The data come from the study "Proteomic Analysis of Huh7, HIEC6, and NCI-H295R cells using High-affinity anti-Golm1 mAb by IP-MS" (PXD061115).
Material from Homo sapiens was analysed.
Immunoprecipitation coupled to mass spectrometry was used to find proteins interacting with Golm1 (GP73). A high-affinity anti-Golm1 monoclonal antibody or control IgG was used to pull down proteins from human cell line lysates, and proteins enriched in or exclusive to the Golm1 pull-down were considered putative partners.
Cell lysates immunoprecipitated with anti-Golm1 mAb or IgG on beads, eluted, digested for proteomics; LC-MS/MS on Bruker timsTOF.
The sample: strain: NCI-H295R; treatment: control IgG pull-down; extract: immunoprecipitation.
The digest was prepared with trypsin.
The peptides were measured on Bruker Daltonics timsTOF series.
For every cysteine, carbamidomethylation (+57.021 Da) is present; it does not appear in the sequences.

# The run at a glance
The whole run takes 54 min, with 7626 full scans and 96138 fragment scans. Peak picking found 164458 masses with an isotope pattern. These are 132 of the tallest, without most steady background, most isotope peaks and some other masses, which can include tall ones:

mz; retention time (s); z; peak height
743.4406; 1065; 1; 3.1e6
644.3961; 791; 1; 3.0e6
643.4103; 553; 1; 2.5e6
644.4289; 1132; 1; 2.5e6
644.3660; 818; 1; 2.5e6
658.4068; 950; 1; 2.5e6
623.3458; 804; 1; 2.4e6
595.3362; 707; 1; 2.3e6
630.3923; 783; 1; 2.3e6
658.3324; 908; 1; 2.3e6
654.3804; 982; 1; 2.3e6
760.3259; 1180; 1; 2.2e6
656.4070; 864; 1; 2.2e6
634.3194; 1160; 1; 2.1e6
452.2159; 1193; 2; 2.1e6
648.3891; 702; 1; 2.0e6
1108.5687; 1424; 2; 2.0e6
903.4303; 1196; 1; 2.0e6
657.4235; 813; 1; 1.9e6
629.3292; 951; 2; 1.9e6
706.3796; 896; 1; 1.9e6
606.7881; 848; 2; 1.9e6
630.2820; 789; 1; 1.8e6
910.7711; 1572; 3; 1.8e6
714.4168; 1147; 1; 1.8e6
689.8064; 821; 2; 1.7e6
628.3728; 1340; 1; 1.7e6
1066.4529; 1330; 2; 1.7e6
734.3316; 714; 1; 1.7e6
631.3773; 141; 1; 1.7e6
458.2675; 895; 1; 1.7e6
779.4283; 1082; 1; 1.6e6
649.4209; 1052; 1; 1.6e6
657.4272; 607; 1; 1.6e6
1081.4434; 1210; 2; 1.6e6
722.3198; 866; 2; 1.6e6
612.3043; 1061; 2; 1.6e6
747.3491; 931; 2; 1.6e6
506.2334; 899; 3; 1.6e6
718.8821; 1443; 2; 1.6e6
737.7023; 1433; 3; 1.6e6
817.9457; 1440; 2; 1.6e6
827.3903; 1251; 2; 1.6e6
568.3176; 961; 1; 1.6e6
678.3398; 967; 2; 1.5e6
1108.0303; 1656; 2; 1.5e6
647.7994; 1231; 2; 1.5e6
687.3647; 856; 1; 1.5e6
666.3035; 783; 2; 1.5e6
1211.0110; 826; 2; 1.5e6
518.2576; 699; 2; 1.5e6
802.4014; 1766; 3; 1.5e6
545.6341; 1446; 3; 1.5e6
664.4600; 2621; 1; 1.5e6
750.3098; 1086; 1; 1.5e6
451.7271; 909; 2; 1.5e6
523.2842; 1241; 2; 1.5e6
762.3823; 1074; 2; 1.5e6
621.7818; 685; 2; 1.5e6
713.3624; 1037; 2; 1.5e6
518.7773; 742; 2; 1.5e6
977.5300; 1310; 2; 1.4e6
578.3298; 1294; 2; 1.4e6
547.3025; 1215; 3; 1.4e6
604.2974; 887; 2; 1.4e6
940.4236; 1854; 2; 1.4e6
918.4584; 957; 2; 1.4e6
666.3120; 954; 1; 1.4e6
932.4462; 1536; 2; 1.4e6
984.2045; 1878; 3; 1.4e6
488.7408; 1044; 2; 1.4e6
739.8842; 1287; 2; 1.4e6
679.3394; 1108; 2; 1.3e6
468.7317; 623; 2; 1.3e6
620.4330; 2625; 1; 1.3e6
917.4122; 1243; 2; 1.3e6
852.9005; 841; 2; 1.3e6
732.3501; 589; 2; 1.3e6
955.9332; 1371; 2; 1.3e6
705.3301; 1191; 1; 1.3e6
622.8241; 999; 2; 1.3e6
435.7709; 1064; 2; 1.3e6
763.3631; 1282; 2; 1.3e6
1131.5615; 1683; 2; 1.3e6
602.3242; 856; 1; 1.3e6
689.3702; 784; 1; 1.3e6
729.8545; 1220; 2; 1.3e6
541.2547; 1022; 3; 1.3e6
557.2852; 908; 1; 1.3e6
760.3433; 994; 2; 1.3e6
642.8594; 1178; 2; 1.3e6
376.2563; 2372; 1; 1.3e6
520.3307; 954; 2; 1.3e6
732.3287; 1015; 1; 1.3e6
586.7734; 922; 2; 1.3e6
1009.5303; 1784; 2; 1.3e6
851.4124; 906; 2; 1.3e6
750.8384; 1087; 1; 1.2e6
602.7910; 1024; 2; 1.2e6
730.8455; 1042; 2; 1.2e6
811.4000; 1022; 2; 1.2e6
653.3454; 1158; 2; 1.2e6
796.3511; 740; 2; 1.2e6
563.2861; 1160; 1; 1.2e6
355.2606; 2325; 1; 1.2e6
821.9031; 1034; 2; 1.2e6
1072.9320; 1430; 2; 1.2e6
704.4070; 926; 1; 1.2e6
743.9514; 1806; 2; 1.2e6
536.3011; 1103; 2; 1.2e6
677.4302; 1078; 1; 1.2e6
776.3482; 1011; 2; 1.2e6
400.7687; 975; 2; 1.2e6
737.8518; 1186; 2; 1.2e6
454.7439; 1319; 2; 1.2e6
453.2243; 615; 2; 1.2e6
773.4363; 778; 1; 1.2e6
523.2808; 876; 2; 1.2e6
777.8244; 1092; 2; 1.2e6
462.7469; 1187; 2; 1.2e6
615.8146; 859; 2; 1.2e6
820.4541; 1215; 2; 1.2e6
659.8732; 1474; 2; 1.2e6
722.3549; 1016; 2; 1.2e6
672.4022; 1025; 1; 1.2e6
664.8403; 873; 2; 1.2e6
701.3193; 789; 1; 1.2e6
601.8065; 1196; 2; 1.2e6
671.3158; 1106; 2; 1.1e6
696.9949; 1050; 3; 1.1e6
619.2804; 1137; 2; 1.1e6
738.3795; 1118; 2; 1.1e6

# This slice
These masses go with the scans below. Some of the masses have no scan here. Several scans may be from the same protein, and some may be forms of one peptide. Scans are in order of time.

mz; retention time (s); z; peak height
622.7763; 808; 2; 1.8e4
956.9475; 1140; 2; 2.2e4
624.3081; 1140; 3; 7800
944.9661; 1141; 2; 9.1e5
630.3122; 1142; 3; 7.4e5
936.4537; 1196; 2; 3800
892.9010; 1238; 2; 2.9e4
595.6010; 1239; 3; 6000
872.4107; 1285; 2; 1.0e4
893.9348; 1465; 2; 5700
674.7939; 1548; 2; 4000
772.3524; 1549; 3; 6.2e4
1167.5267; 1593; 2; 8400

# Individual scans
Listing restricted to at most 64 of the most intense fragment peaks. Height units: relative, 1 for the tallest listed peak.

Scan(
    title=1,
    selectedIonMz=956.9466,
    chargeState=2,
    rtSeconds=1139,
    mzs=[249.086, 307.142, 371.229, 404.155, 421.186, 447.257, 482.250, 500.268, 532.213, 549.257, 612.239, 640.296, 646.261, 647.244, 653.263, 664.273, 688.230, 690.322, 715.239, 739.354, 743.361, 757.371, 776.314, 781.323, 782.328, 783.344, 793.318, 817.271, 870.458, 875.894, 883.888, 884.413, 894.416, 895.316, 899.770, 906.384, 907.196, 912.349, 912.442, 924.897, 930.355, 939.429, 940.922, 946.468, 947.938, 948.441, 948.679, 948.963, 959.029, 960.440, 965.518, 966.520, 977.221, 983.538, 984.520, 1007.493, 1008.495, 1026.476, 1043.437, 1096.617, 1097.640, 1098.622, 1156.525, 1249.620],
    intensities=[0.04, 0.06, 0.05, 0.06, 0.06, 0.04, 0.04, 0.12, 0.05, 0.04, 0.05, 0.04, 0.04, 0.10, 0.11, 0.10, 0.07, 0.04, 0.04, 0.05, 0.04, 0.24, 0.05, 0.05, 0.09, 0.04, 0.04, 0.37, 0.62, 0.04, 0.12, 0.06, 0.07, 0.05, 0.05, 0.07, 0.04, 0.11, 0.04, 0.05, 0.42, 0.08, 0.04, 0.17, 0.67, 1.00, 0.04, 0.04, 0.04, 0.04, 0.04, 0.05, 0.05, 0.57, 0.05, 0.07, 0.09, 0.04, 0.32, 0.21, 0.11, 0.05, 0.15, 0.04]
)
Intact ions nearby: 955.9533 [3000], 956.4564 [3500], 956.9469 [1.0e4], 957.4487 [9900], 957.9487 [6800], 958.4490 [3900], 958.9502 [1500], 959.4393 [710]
Fragment ions:
307.142: y2 +CK
421.186: y3 +N
664.273: y5 +DQ
817.271: y6 +E[Cation:Al]
930.355: y7 +L
1043.437: y8 +I
1156.525: y9 +I
371.229: b3 +KLE
500.268: b4 +E
757.371: b6 +EQ
870.458: b7 +I
983.538: b8 +I
1096.617: b9 +L
1249.620: b10 +E[Cation:Al]
883.888: b14²⁺
404.155: y3-NH3
532.213: y4-NH3
646.261: y5-H2O
647.244: y5-NH3
912.349: y7-H2O
739.354: b6-H2O
965.518: b8-H2O
966.520: b8-NH3
947.938: prec-H2O²⁺
948.441: prec-NH3²⁺
Peptide call: KLEEEQIILEDQNCK with an aluminium ion in place of three protons (+23.958 Da); the site is not settled 0.90

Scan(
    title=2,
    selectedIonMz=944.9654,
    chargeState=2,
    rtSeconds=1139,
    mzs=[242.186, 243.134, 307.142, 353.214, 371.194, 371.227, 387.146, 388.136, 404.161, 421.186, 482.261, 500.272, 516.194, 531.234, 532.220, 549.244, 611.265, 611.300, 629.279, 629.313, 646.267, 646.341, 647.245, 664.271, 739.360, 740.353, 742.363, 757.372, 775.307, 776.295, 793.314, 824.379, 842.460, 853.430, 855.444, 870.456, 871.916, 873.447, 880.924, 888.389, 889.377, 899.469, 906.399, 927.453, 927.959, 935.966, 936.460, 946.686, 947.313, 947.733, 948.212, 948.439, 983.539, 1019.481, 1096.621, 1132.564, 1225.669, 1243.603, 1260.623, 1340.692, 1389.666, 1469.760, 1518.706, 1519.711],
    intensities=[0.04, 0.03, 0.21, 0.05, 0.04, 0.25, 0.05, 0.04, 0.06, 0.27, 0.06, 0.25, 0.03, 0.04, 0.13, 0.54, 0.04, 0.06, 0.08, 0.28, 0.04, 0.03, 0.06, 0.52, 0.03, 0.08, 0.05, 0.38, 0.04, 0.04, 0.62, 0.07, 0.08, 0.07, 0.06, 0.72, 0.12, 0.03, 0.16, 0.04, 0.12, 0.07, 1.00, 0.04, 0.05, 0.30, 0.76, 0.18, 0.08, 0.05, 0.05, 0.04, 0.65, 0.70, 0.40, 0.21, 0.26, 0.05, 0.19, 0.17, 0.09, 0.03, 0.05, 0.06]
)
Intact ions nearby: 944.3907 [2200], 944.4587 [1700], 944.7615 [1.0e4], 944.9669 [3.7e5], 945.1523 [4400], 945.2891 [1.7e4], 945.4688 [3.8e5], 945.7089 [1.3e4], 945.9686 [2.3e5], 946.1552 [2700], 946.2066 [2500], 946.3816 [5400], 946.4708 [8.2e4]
Against scan 1, the neutral mass is about 23.96 Da lighter. The peaks in common include scan 1's b4, b6, b7, b8, b9, y2, y3 and y5. Shifted by that mass, divided by the ion's charge: scan 1's b10 to 1225.669, b14²⁺ to 871.916, y6 to 793.314, y7 to 906.399, y8 to 1019.481.
Fragment ions:
307.142: y2 +CK
421.186: y3 +N
549.244: y4 +Q
664.271: y5 +D
793.314: y6 +E
906.399: y7 +L
1019.481: y8 +I
1132.564: y9 +I
1260.623: y10 +Q
1389.666: y11 +E
1518.706: y12 +E
824.379: y13²⁺ +E
880.924: y14²⁺ +L
242.186: b2 +KL
371.227: b3 +E
500.272: b4 +E
629.313: b5 +E
757.372: b6 +Q
870.456: b7 +I
983.539: b8 +I
1096.621: b9 +L
1225.669: b10 +E
1340.692: b11 +D
871.916: b14²⁺ +QNC
404.161: y3-NH3
531.234: y4-H2O
532.220: y4-NH3
646.267: y5-H2O
647.245: y5-NH3
775.307: y6-H2O
888.389: y7-H2O
889.377: y7-NH3
1243.603: y10-NH3
353.214: b3-H2O
482.261: b4-H2O
611.300: b5-H2O
739.360: b6-H2O
853.430: b7-NH3
842.460: a7
935.966: prec-H2O²⁺
936.460: prec-NH3²⁺
243.134: int(LE)
371.194: int(EQI)
388.136: int(EEE)
516.194: int(EEEQ)
1519.711: y12 M+1
Peptide call: KLEEEQIILEDQNCK 0.99

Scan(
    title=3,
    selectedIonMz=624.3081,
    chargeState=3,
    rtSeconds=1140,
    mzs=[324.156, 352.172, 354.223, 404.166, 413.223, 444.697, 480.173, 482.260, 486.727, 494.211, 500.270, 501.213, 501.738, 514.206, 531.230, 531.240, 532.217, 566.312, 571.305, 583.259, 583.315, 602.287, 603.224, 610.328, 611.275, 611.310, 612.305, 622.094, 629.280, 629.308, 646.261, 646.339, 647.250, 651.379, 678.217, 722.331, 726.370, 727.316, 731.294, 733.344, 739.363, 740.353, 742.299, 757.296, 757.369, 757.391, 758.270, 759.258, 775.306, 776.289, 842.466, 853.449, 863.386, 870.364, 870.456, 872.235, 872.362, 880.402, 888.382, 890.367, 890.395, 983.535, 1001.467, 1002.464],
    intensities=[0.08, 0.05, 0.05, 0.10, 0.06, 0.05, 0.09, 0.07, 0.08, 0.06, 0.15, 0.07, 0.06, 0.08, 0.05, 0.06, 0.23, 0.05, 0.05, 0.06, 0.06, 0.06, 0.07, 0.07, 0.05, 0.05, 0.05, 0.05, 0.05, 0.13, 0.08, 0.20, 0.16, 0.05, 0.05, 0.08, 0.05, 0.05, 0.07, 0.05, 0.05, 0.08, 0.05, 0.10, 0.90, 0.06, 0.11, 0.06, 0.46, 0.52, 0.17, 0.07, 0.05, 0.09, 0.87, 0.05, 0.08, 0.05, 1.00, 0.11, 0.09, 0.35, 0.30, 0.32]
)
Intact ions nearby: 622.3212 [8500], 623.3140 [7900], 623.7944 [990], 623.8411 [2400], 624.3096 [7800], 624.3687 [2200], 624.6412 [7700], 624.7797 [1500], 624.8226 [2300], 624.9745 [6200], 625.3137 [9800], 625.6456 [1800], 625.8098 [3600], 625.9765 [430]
Relative to scan 2, the neutral mass is about 18.01 Da lighter. Recurring here: scan 2's b4, b5, b6, b7 and b8. Shifted by that mass: scan 2's y5 to 646.261, y6 to 775.306, y7 to 888.382, y8 to 1001.467.
Fragment ions:
646.261: y5
775.306: y6 +E
888.382: y7 +L
444.697: y7²⁺
1001.467: y8 +I
500.270: b4
629.308: b5 +E
757.369: b6 +Q
870.456: b7 +I
983.535: b8 +I
404.166: y3-NH3
531.230: y4-H2O
532.217: y4-NH3
757.296: y6-H2O
758.270: y6-NH3
870.364: y7-H2O
482.260: b4-H2O
611.310: b5-H2O
739.363: b6-H2O
740.353: b6-NH3
1002.464: y8 M+1
Peptide call: KLEEEQIILED[Dehydrated]QNCK 0.65 / KLEEEQIILE[Dehydrated]DQNCK 0.20

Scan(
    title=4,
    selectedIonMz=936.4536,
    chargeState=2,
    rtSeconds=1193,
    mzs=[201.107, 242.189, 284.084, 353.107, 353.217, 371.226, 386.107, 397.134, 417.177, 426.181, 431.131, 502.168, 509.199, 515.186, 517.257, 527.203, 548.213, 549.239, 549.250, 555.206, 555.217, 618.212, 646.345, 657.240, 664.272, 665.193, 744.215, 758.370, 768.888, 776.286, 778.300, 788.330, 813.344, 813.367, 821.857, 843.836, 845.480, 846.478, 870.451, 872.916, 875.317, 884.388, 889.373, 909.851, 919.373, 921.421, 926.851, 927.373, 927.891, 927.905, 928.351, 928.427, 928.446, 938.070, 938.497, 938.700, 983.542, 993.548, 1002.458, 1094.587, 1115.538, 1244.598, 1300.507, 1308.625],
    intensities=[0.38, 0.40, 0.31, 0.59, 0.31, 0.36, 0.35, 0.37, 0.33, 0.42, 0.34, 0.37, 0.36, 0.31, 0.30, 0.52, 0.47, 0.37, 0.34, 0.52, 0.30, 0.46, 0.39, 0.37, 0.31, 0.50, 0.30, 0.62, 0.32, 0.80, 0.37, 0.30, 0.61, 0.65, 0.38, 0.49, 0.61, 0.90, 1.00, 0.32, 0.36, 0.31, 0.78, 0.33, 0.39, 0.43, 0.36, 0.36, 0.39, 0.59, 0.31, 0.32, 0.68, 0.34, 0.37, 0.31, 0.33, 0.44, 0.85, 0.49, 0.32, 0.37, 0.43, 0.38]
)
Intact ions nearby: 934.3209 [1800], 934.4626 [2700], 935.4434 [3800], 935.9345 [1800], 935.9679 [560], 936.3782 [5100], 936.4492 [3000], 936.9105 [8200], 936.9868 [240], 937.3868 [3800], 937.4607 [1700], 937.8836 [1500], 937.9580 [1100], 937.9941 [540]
Fragment ions: -
Peptide call: not identified

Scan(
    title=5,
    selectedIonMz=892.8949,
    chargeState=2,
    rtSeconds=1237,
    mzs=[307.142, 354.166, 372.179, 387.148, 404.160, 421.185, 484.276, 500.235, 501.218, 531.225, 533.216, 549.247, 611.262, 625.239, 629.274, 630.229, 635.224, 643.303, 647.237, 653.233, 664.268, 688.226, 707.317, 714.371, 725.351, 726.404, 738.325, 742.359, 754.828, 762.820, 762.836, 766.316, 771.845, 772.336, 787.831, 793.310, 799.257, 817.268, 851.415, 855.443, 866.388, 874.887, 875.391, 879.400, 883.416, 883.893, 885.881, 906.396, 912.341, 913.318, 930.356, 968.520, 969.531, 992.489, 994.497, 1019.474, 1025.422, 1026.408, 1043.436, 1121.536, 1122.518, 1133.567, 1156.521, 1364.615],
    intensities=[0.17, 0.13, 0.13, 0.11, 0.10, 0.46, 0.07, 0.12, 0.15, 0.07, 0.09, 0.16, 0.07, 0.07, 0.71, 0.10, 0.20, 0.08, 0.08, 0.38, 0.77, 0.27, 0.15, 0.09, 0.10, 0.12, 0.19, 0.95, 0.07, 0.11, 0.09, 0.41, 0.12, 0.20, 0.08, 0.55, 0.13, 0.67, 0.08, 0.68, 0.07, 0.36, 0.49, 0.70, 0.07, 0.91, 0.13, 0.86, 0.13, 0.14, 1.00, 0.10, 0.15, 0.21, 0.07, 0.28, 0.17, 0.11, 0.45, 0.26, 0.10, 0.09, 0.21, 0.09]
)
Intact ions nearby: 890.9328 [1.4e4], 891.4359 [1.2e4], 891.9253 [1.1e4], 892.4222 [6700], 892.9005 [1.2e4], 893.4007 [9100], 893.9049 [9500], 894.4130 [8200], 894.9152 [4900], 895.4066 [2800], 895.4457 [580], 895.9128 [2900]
Relative to scan 1, this peptide measures about 128.10 Da lighter. Recurring here: that scan's y2, y3, y5, y6, y7, y8 and y9. Shifted by that mass: that scan's b6 to 629.274 (b5 here), b7 to 742.359 (b6 here), b8 to 855.443 (b7 here), b9 to 968.520 (b8 here), b10 to 1121.536 (b9 here).
Fragment ions:
307.142: y2 +CK
421.185: y3 +N
549.247: y4 +Q
664.268: y5 +D
817.268: y6 +E[Cation:Al]
930.356: y7 +L
1043.436: y8 +I
1156.521: y9 +I
707.317: y11²⁺ +EQ
771.845: y12²⁺ +E
372.179: b3 +LEE
501.218: b4 +E
629.274: b5 +Q
742.359: b6 +I
855.443: b7 +I
968.520: b8 +L
1121.536: b9 +E[Cation:Al]
1364.615: b11 +DQ
404.160: y3-NH3
647.237: y5-NH3
799.257: y6-H2O
912.341: y7-H2O
913.318: y7-NH3
1025.422: y8-H2O
1026.408: y8-NH3
762.836: y12-H2O²⁺
354.166: b3-H2O
611.262: b5-H2O
883.893: prec-H2O²⁺
387.148: int(EEQ)
484.276: int(EQII)
500.235: int(EEQI)
Peptide call: LEEEQIILEDQNCK with an aluminium ion in place of three protons (+23.958 Da) (unlocalised) 0.90

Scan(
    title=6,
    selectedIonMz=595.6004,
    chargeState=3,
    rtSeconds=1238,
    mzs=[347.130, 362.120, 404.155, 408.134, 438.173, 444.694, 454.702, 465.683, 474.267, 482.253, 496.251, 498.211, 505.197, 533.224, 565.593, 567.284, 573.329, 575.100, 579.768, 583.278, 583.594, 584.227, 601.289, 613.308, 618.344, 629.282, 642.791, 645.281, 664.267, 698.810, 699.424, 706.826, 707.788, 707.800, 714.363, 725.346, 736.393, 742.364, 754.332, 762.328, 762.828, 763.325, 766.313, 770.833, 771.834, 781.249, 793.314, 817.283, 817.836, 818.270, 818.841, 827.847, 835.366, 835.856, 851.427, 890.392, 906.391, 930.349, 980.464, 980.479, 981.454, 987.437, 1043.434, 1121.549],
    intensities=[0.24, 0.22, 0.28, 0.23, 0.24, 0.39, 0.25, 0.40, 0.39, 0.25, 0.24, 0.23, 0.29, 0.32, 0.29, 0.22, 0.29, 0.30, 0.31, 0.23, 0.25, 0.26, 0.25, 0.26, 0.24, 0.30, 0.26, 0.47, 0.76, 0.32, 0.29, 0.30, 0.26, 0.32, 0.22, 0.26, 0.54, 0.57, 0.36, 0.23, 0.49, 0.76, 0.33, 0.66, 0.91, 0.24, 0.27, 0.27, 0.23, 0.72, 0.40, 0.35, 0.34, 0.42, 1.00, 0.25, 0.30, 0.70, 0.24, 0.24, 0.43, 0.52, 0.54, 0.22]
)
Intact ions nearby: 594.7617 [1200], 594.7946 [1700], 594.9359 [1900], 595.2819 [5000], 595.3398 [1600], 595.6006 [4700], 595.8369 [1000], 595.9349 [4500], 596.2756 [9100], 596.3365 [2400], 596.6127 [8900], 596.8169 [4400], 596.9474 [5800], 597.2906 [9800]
Same neutral mass as scan 5, at another charge and at about the same time. The peaks in common include that scan's b5, b6, b9, y5, y6, y7, y8 and y12²⁺.
Fragment ions:
664.267: y5
817.283: y6 +E[Cation:Al]
930.349: y7 +L
465.683: y7²⁺
1043.434: y8 +I
642.791: y10²⁺ +QI
771.834: y12²⁺ +EE
629.282: b5
742.364: b6 +I
1121.549: b9 +ILE[Cation:Al]
404.155: y3-NH3
698.810: y11-NH3²⁺
762.828: y12-H2O²⁺
763.325: y12-NH3²⁺
827.847: y13-NH3²⁺
725.346: b6-NH3
714.363: a6
Peptide call: LEEEQIILEDQNCK + an aluminium ion in place of three protons (+23.958 Da) (site open) 0.90

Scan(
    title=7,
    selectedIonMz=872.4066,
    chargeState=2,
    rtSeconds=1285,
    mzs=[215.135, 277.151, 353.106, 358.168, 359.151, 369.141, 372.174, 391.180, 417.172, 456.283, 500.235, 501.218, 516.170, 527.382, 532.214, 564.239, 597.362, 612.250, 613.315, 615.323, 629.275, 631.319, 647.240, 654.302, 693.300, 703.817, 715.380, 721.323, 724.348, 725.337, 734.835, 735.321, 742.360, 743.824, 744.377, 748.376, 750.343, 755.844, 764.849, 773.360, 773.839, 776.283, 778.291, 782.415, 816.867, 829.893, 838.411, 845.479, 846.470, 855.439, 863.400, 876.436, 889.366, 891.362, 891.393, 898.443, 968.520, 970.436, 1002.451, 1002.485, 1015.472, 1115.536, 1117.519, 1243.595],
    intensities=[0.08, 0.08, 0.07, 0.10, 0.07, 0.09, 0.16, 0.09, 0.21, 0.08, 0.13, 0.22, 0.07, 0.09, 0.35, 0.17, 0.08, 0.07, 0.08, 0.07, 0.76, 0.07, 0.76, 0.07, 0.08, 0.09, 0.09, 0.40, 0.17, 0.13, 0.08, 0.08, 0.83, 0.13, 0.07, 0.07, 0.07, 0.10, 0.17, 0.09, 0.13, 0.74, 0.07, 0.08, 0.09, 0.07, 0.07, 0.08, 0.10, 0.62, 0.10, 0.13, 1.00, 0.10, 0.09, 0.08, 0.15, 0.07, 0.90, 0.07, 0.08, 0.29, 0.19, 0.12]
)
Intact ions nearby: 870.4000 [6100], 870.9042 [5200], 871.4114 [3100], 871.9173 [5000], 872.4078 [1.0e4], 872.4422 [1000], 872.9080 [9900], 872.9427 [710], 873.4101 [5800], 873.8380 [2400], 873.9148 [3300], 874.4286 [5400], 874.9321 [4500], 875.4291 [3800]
Fragment ions:
532.214: y4
647.240: y5 +D
776.283: y6 +E
889.366: y7 +L
1002.451: y8 +I
1115.536: y9 +I
1243.595: y10 +Q
372.174: b3 +LEE
501.218: b4 +E
629.275: b5 +Q
742.360: b6 +I
855.439: b7 +I
968.520: b8 +L
612.250: b5-NH3
724.348: b6-H2O
725.337: b6-NH3
838.411: b7-NH3
215.135: a2
863.400: prec-H2O²⁺
500.235: int(EEQI)
Peptide call: LEEEQIILEDQN[Ammonia-loss]CK 0.50 / LEEEQIILEDQ[Ammonia-loss]NCK 0.25

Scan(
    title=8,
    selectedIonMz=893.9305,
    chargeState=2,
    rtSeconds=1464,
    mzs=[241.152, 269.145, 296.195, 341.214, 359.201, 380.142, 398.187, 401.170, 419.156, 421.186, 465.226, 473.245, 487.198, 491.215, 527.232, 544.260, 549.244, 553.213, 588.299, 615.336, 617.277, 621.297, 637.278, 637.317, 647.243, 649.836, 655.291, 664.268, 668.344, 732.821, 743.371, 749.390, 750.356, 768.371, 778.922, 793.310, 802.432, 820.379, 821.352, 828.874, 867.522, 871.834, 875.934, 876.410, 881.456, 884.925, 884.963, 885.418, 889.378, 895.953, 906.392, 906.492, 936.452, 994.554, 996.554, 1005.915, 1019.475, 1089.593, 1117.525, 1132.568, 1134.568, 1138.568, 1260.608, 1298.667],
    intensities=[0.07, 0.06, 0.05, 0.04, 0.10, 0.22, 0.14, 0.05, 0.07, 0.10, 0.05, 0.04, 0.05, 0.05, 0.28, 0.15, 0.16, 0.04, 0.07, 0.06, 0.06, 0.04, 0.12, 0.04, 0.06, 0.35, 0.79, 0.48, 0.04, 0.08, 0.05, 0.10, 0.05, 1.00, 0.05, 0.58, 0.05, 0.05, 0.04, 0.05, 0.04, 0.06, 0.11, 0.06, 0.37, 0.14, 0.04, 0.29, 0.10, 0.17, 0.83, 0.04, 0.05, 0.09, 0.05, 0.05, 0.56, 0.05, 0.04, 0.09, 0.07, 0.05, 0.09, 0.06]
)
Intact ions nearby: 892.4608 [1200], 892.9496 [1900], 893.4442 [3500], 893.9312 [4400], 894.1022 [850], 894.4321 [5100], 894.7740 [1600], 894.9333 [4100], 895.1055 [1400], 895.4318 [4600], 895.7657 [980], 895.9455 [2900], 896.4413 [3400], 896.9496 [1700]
Relative to scan 5, this peptide measures about 2.07 Da heavier. The peaks in common include scan 5's y3, y4 and y5.
Fragment ions:
421.186: y3 +NCK
549.244: y4 +Q
664.268: y5 +D
793.310: y6 +E
906.392: y7 +L
1019.475: y8 +I
1132.568: y9 +I
1260.608: y10 +Q
269.145: b2 +[Delta:H(2)C(2)]-LE
398.187: b3 +E
527.232: b4 +E
655.291: b5 +Q
768.371: b6 +I
881.456: b7 +I
994.554: b8 +L
647.243: y5-NH3
889.378: y7-NH3
637.278: b5-H2O
750.356: b6-H2O
241.152: a2
884.925: prec-H2O²⁺
885.418: prec-NH3²⁺
Peptide call: [Delta:H(2)C(2)]-LEEEQIILEDQNCK 0.90

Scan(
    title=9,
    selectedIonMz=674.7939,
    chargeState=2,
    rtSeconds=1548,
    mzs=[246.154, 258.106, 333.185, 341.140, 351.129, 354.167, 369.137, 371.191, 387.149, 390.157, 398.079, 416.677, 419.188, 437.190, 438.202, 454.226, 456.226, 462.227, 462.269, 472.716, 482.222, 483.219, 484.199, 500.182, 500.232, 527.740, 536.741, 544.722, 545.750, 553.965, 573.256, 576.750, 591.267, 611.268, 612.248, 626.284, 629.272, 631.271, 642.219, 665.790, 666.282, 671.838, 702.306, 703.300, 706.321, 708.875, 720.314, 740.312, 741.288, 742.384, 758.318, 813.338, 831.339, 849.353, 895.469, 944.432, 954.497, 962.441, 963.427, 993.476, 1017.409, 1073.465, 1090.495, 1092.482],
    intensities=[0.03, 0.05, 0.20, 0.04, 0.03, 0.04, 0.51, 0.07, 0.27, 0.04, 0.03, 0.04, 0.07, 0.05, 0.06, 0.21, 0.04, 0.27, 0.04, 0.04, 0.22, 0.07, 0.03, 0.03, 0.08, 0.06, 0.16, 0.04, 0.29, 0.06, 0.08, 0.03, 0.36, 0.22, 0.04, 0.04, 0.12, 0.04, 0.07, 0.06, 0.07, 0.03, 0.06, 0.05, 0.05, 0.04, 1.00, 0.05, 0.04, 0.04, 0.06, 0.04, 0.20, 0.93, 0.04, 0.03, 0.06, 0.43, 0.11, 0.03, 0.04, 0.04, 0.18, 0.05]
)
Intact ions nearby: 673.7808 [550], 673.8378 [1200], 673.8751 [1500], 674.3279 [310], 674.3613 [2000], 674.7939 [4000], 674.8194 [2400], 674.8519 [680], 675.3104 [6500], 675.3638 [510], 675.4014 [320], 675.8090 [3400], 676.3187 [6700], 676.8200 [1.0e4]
Fragment ions:
246.154: y2 +AR
333.185: y3 +S
462.227: y4 +E
591.267: y5 +E
720.314: y6 +E
849.353: y7 +E
962.441: y8 +L
1090.495: y9 +Q
545.750: y9²⁺
387.149: b3 +EEQ
500.232: b4 +L
629.272: b5 +E
758.318: b6 +E
573.256: y5-H2O
702.306: y6-H2O
831.339: y7-H2O
944.432: y8-H2O
472.716: y8-H2O²⁺
1073.465: y9-NH3
536.741: y9-H2O²⁺
369.137: b3-H2O
482.222: b4-H2O
611.268: b5-H2O
612.248: b5-NH3
740.312: b6-H2O
741.288: b6-NH3
665.790: prec-H2O²⁺
666.282: prec-NH3²⁺
258.106: int(EQ)
371.191: int(EQL)
Peptide call: EEQLEEEESAR 0.99

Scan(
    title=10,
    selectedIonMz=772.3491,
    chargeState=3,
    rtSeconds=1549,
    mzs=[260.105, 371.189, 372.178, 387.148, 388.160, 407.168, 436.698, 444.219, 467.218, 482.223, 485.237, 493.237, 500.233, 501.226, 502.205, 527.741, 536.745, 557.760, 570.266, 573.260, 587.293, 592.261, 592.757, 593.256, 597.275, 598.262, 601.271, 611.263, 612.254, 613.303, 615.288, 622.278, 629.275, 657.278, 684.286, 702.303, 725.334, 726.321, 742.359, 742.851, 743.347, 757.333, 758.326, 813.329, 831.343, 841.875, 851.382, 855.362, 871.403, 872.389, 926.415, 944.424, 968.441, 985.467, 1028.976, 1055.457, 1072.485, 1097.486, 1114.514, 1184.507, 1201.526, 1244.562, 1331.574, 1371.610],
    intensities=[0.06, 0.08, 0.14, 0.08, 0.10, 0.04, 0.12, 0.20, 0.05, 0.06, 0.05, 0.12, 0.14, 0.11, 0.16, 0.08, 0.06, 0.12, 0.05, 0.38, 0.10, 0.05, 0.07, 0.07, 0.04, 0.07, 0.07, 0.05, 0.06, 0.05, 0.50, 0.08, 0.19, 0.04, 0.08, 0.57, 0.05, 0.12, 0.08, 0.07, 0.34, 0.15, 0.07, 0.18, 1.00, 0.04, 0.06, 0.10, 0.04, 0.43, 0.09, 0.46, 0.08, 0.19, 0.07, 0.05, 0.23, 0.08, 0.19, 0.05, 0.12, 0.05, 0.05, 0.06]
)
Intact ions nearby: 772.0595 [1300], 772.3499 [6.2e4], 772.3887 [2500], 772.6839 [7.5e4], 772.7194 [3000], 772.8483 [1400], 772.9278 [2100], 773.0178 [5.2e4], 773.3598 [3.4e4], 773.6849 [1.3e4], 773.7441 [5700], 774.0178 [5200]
Fragment ions:
444.219: y4
573.260: y5 +E
702.303: y6 +E
831.343: y7 +E
944.424: y8 +L
1072.485: y9 +Q
536.745: y9²⁺
1201.526: y10 +E
601.271: y10²⁺
260.105: b2 +MQ
388.160: b3 +Q
502.205: b4 +N
615.288: b5 +I
743.347: b6 +Q
872.389: b7 +E
985.467: b8 +L
1114.514: b9 +E
1371.610: b11 +EQ
684.286: y6-H2O
813.329: y7-H2O
407.168: y7-H2O²⁺
926.415: y8-H2O
1055.457: y9-NH3
527.741: y9-H2O²⁺
1184.507: y10-NH3
592.261: y10-H2O²⁺
592.757: y10-NH3²⁺
657.278: y11-NH3²⁺
841.875: y14-H2O²⁺
597.275: b5-H2O
598.262: b5-NH3
725.334: b6-H2O
726.321: b6-NH3
855.362: b7-NH3
968.441: b8-NH3
1097.486: b9-NH3
587.293: a5
371.189: int(IQE)
387.148: int(EEQ)
500.233: int(QELE)
593.256: y10-NH3²⁺ M+1
Peptide call: MQQNIQELEEQLEEEES[Dehydrated]AR 0.55 / MQQNIQELEEQLEEEE[Dehydrated]SAR 0.30

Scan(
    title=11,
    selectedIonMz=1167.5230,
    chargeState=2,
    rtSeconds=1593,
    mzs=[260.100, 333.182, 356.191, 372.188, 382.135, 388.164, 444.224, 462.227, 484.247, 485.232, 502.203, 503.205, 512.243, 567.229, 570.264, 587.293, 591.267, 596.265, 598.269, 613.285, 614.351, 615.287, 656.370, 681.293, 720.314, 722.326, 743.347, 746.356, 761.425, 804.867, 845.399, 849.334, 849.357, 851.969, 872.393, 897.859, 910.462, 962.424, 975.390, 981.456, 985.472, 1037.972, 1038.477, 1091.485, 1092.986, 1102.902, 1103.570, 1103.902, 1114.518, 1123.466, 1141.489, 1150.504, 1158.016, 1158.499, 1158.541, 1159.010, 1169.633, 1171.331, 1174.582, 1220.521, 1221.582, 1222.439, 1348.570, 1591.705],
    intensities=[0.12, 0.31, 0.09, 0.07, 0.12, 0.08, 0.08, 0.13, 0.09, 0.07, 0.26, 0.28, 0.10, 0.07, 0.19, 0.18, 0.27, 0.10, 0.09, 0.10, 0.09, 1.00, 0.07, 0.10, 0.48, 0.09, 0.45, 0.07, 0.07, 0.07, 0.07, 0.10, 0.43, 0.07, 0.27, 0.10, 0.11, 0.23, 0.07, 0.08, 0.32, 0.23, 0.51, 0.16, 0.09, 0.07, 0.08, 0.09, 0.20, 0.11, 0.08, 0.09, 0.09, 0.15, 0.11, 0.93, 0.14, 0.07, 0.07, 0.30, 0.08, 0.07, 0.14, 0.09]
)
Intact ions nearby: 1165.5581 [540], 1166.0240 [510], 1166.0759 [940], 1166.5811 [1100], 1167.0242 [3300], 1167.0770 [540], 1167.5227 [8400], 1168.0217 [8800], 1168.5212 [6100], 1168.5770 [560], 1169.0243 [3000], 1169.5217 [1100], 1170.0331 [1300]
Compared with scan 9, the neutral mass is about 985.46 Da heavier. The peaks in common include scan 9's y3, y4, y5, y6, y7 and y8.
Fragment ions:
333.182: y3 +SAR
462.227: y4 +E
591.267: y5 +E
720.314: y6 +E
849.357: y7 +E
962.424: y8 +L
1091.485: y9 +Q[Deamidated]
1220.521: y10 +E
1591.705: y13 +ELE
1037.972: y17²⁺
388.164: b3 +MQQ
502.203: b4 +N
615.287: b5 +I
743.347: b6 +Q
872.393: b7 +E
985.472: b8 +L
1114.518: b9 +E
444.224: y4-H2O
1092.986: y18-H2O²⁺
598.269: b5-NH3
587.293: a5
1158.499: prec-H2O²⁺
1159.010: prec-NH3²⁺
356.191: int(QNI)
484.247: int(QQNI)
485.232: int(NIQE)
1038.477: y17²⁺ M+1
Peptide call: MQQNIQELEEQ[Deamidated]LEEEESAR 0.99

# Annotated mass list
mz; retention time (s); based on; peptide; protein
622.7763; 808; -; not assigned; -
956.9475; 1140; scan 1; KLEEEQIILEDQNCK + an aluminium ion in place of three protons (+23.958 Da) (site open); MYH9
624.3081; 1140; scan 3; KLEEEQIILED[Dehydrated]QNCK (site uncertain); MYH9
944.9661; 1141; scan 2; KLEEEQIILEDQNCK; MYH9
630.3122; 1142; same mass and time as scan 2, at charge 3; KLEEEQIILEDQNCK; MYH9
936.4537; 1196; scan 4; not assigned; -
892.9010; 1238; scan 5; LEEEQIILEDQNCK with an aluminium ion in place of three protons (+23.958 Da) (unlocalised); MYH9
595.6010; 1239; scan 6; LEEEQIILEDQNCK + an aluminium ion in place of three protons (+23.958 Da) (site open); MYH9
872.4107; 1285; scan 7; LEEEQIILEDQN[Ammonia-loss]CK (only a guess); MYH9, if the peptide is right
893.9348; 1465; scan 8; [Delta:H(2)C(2)]-LEEEQIILEDQNCK; MYH9
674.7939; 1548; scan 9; EEQLEEEESAR; MYH9
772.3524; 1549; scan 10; MQQNIQELEEQLEEEES[Dehydrated]AR (site uncertain); MYH9
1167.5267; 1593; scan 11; MQQNIQELEEQ[Deamidated]LEEEESAR; MYH9

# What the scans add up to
- Scans 1, 2, 3, 5, 6, 8, 9, 10 and 11: 4 peptides of Myosin-9 (MYH9, P35579). These scans cover residues 941-959 and 975-989 of its 1960 residues. Scan 7 may belong here too.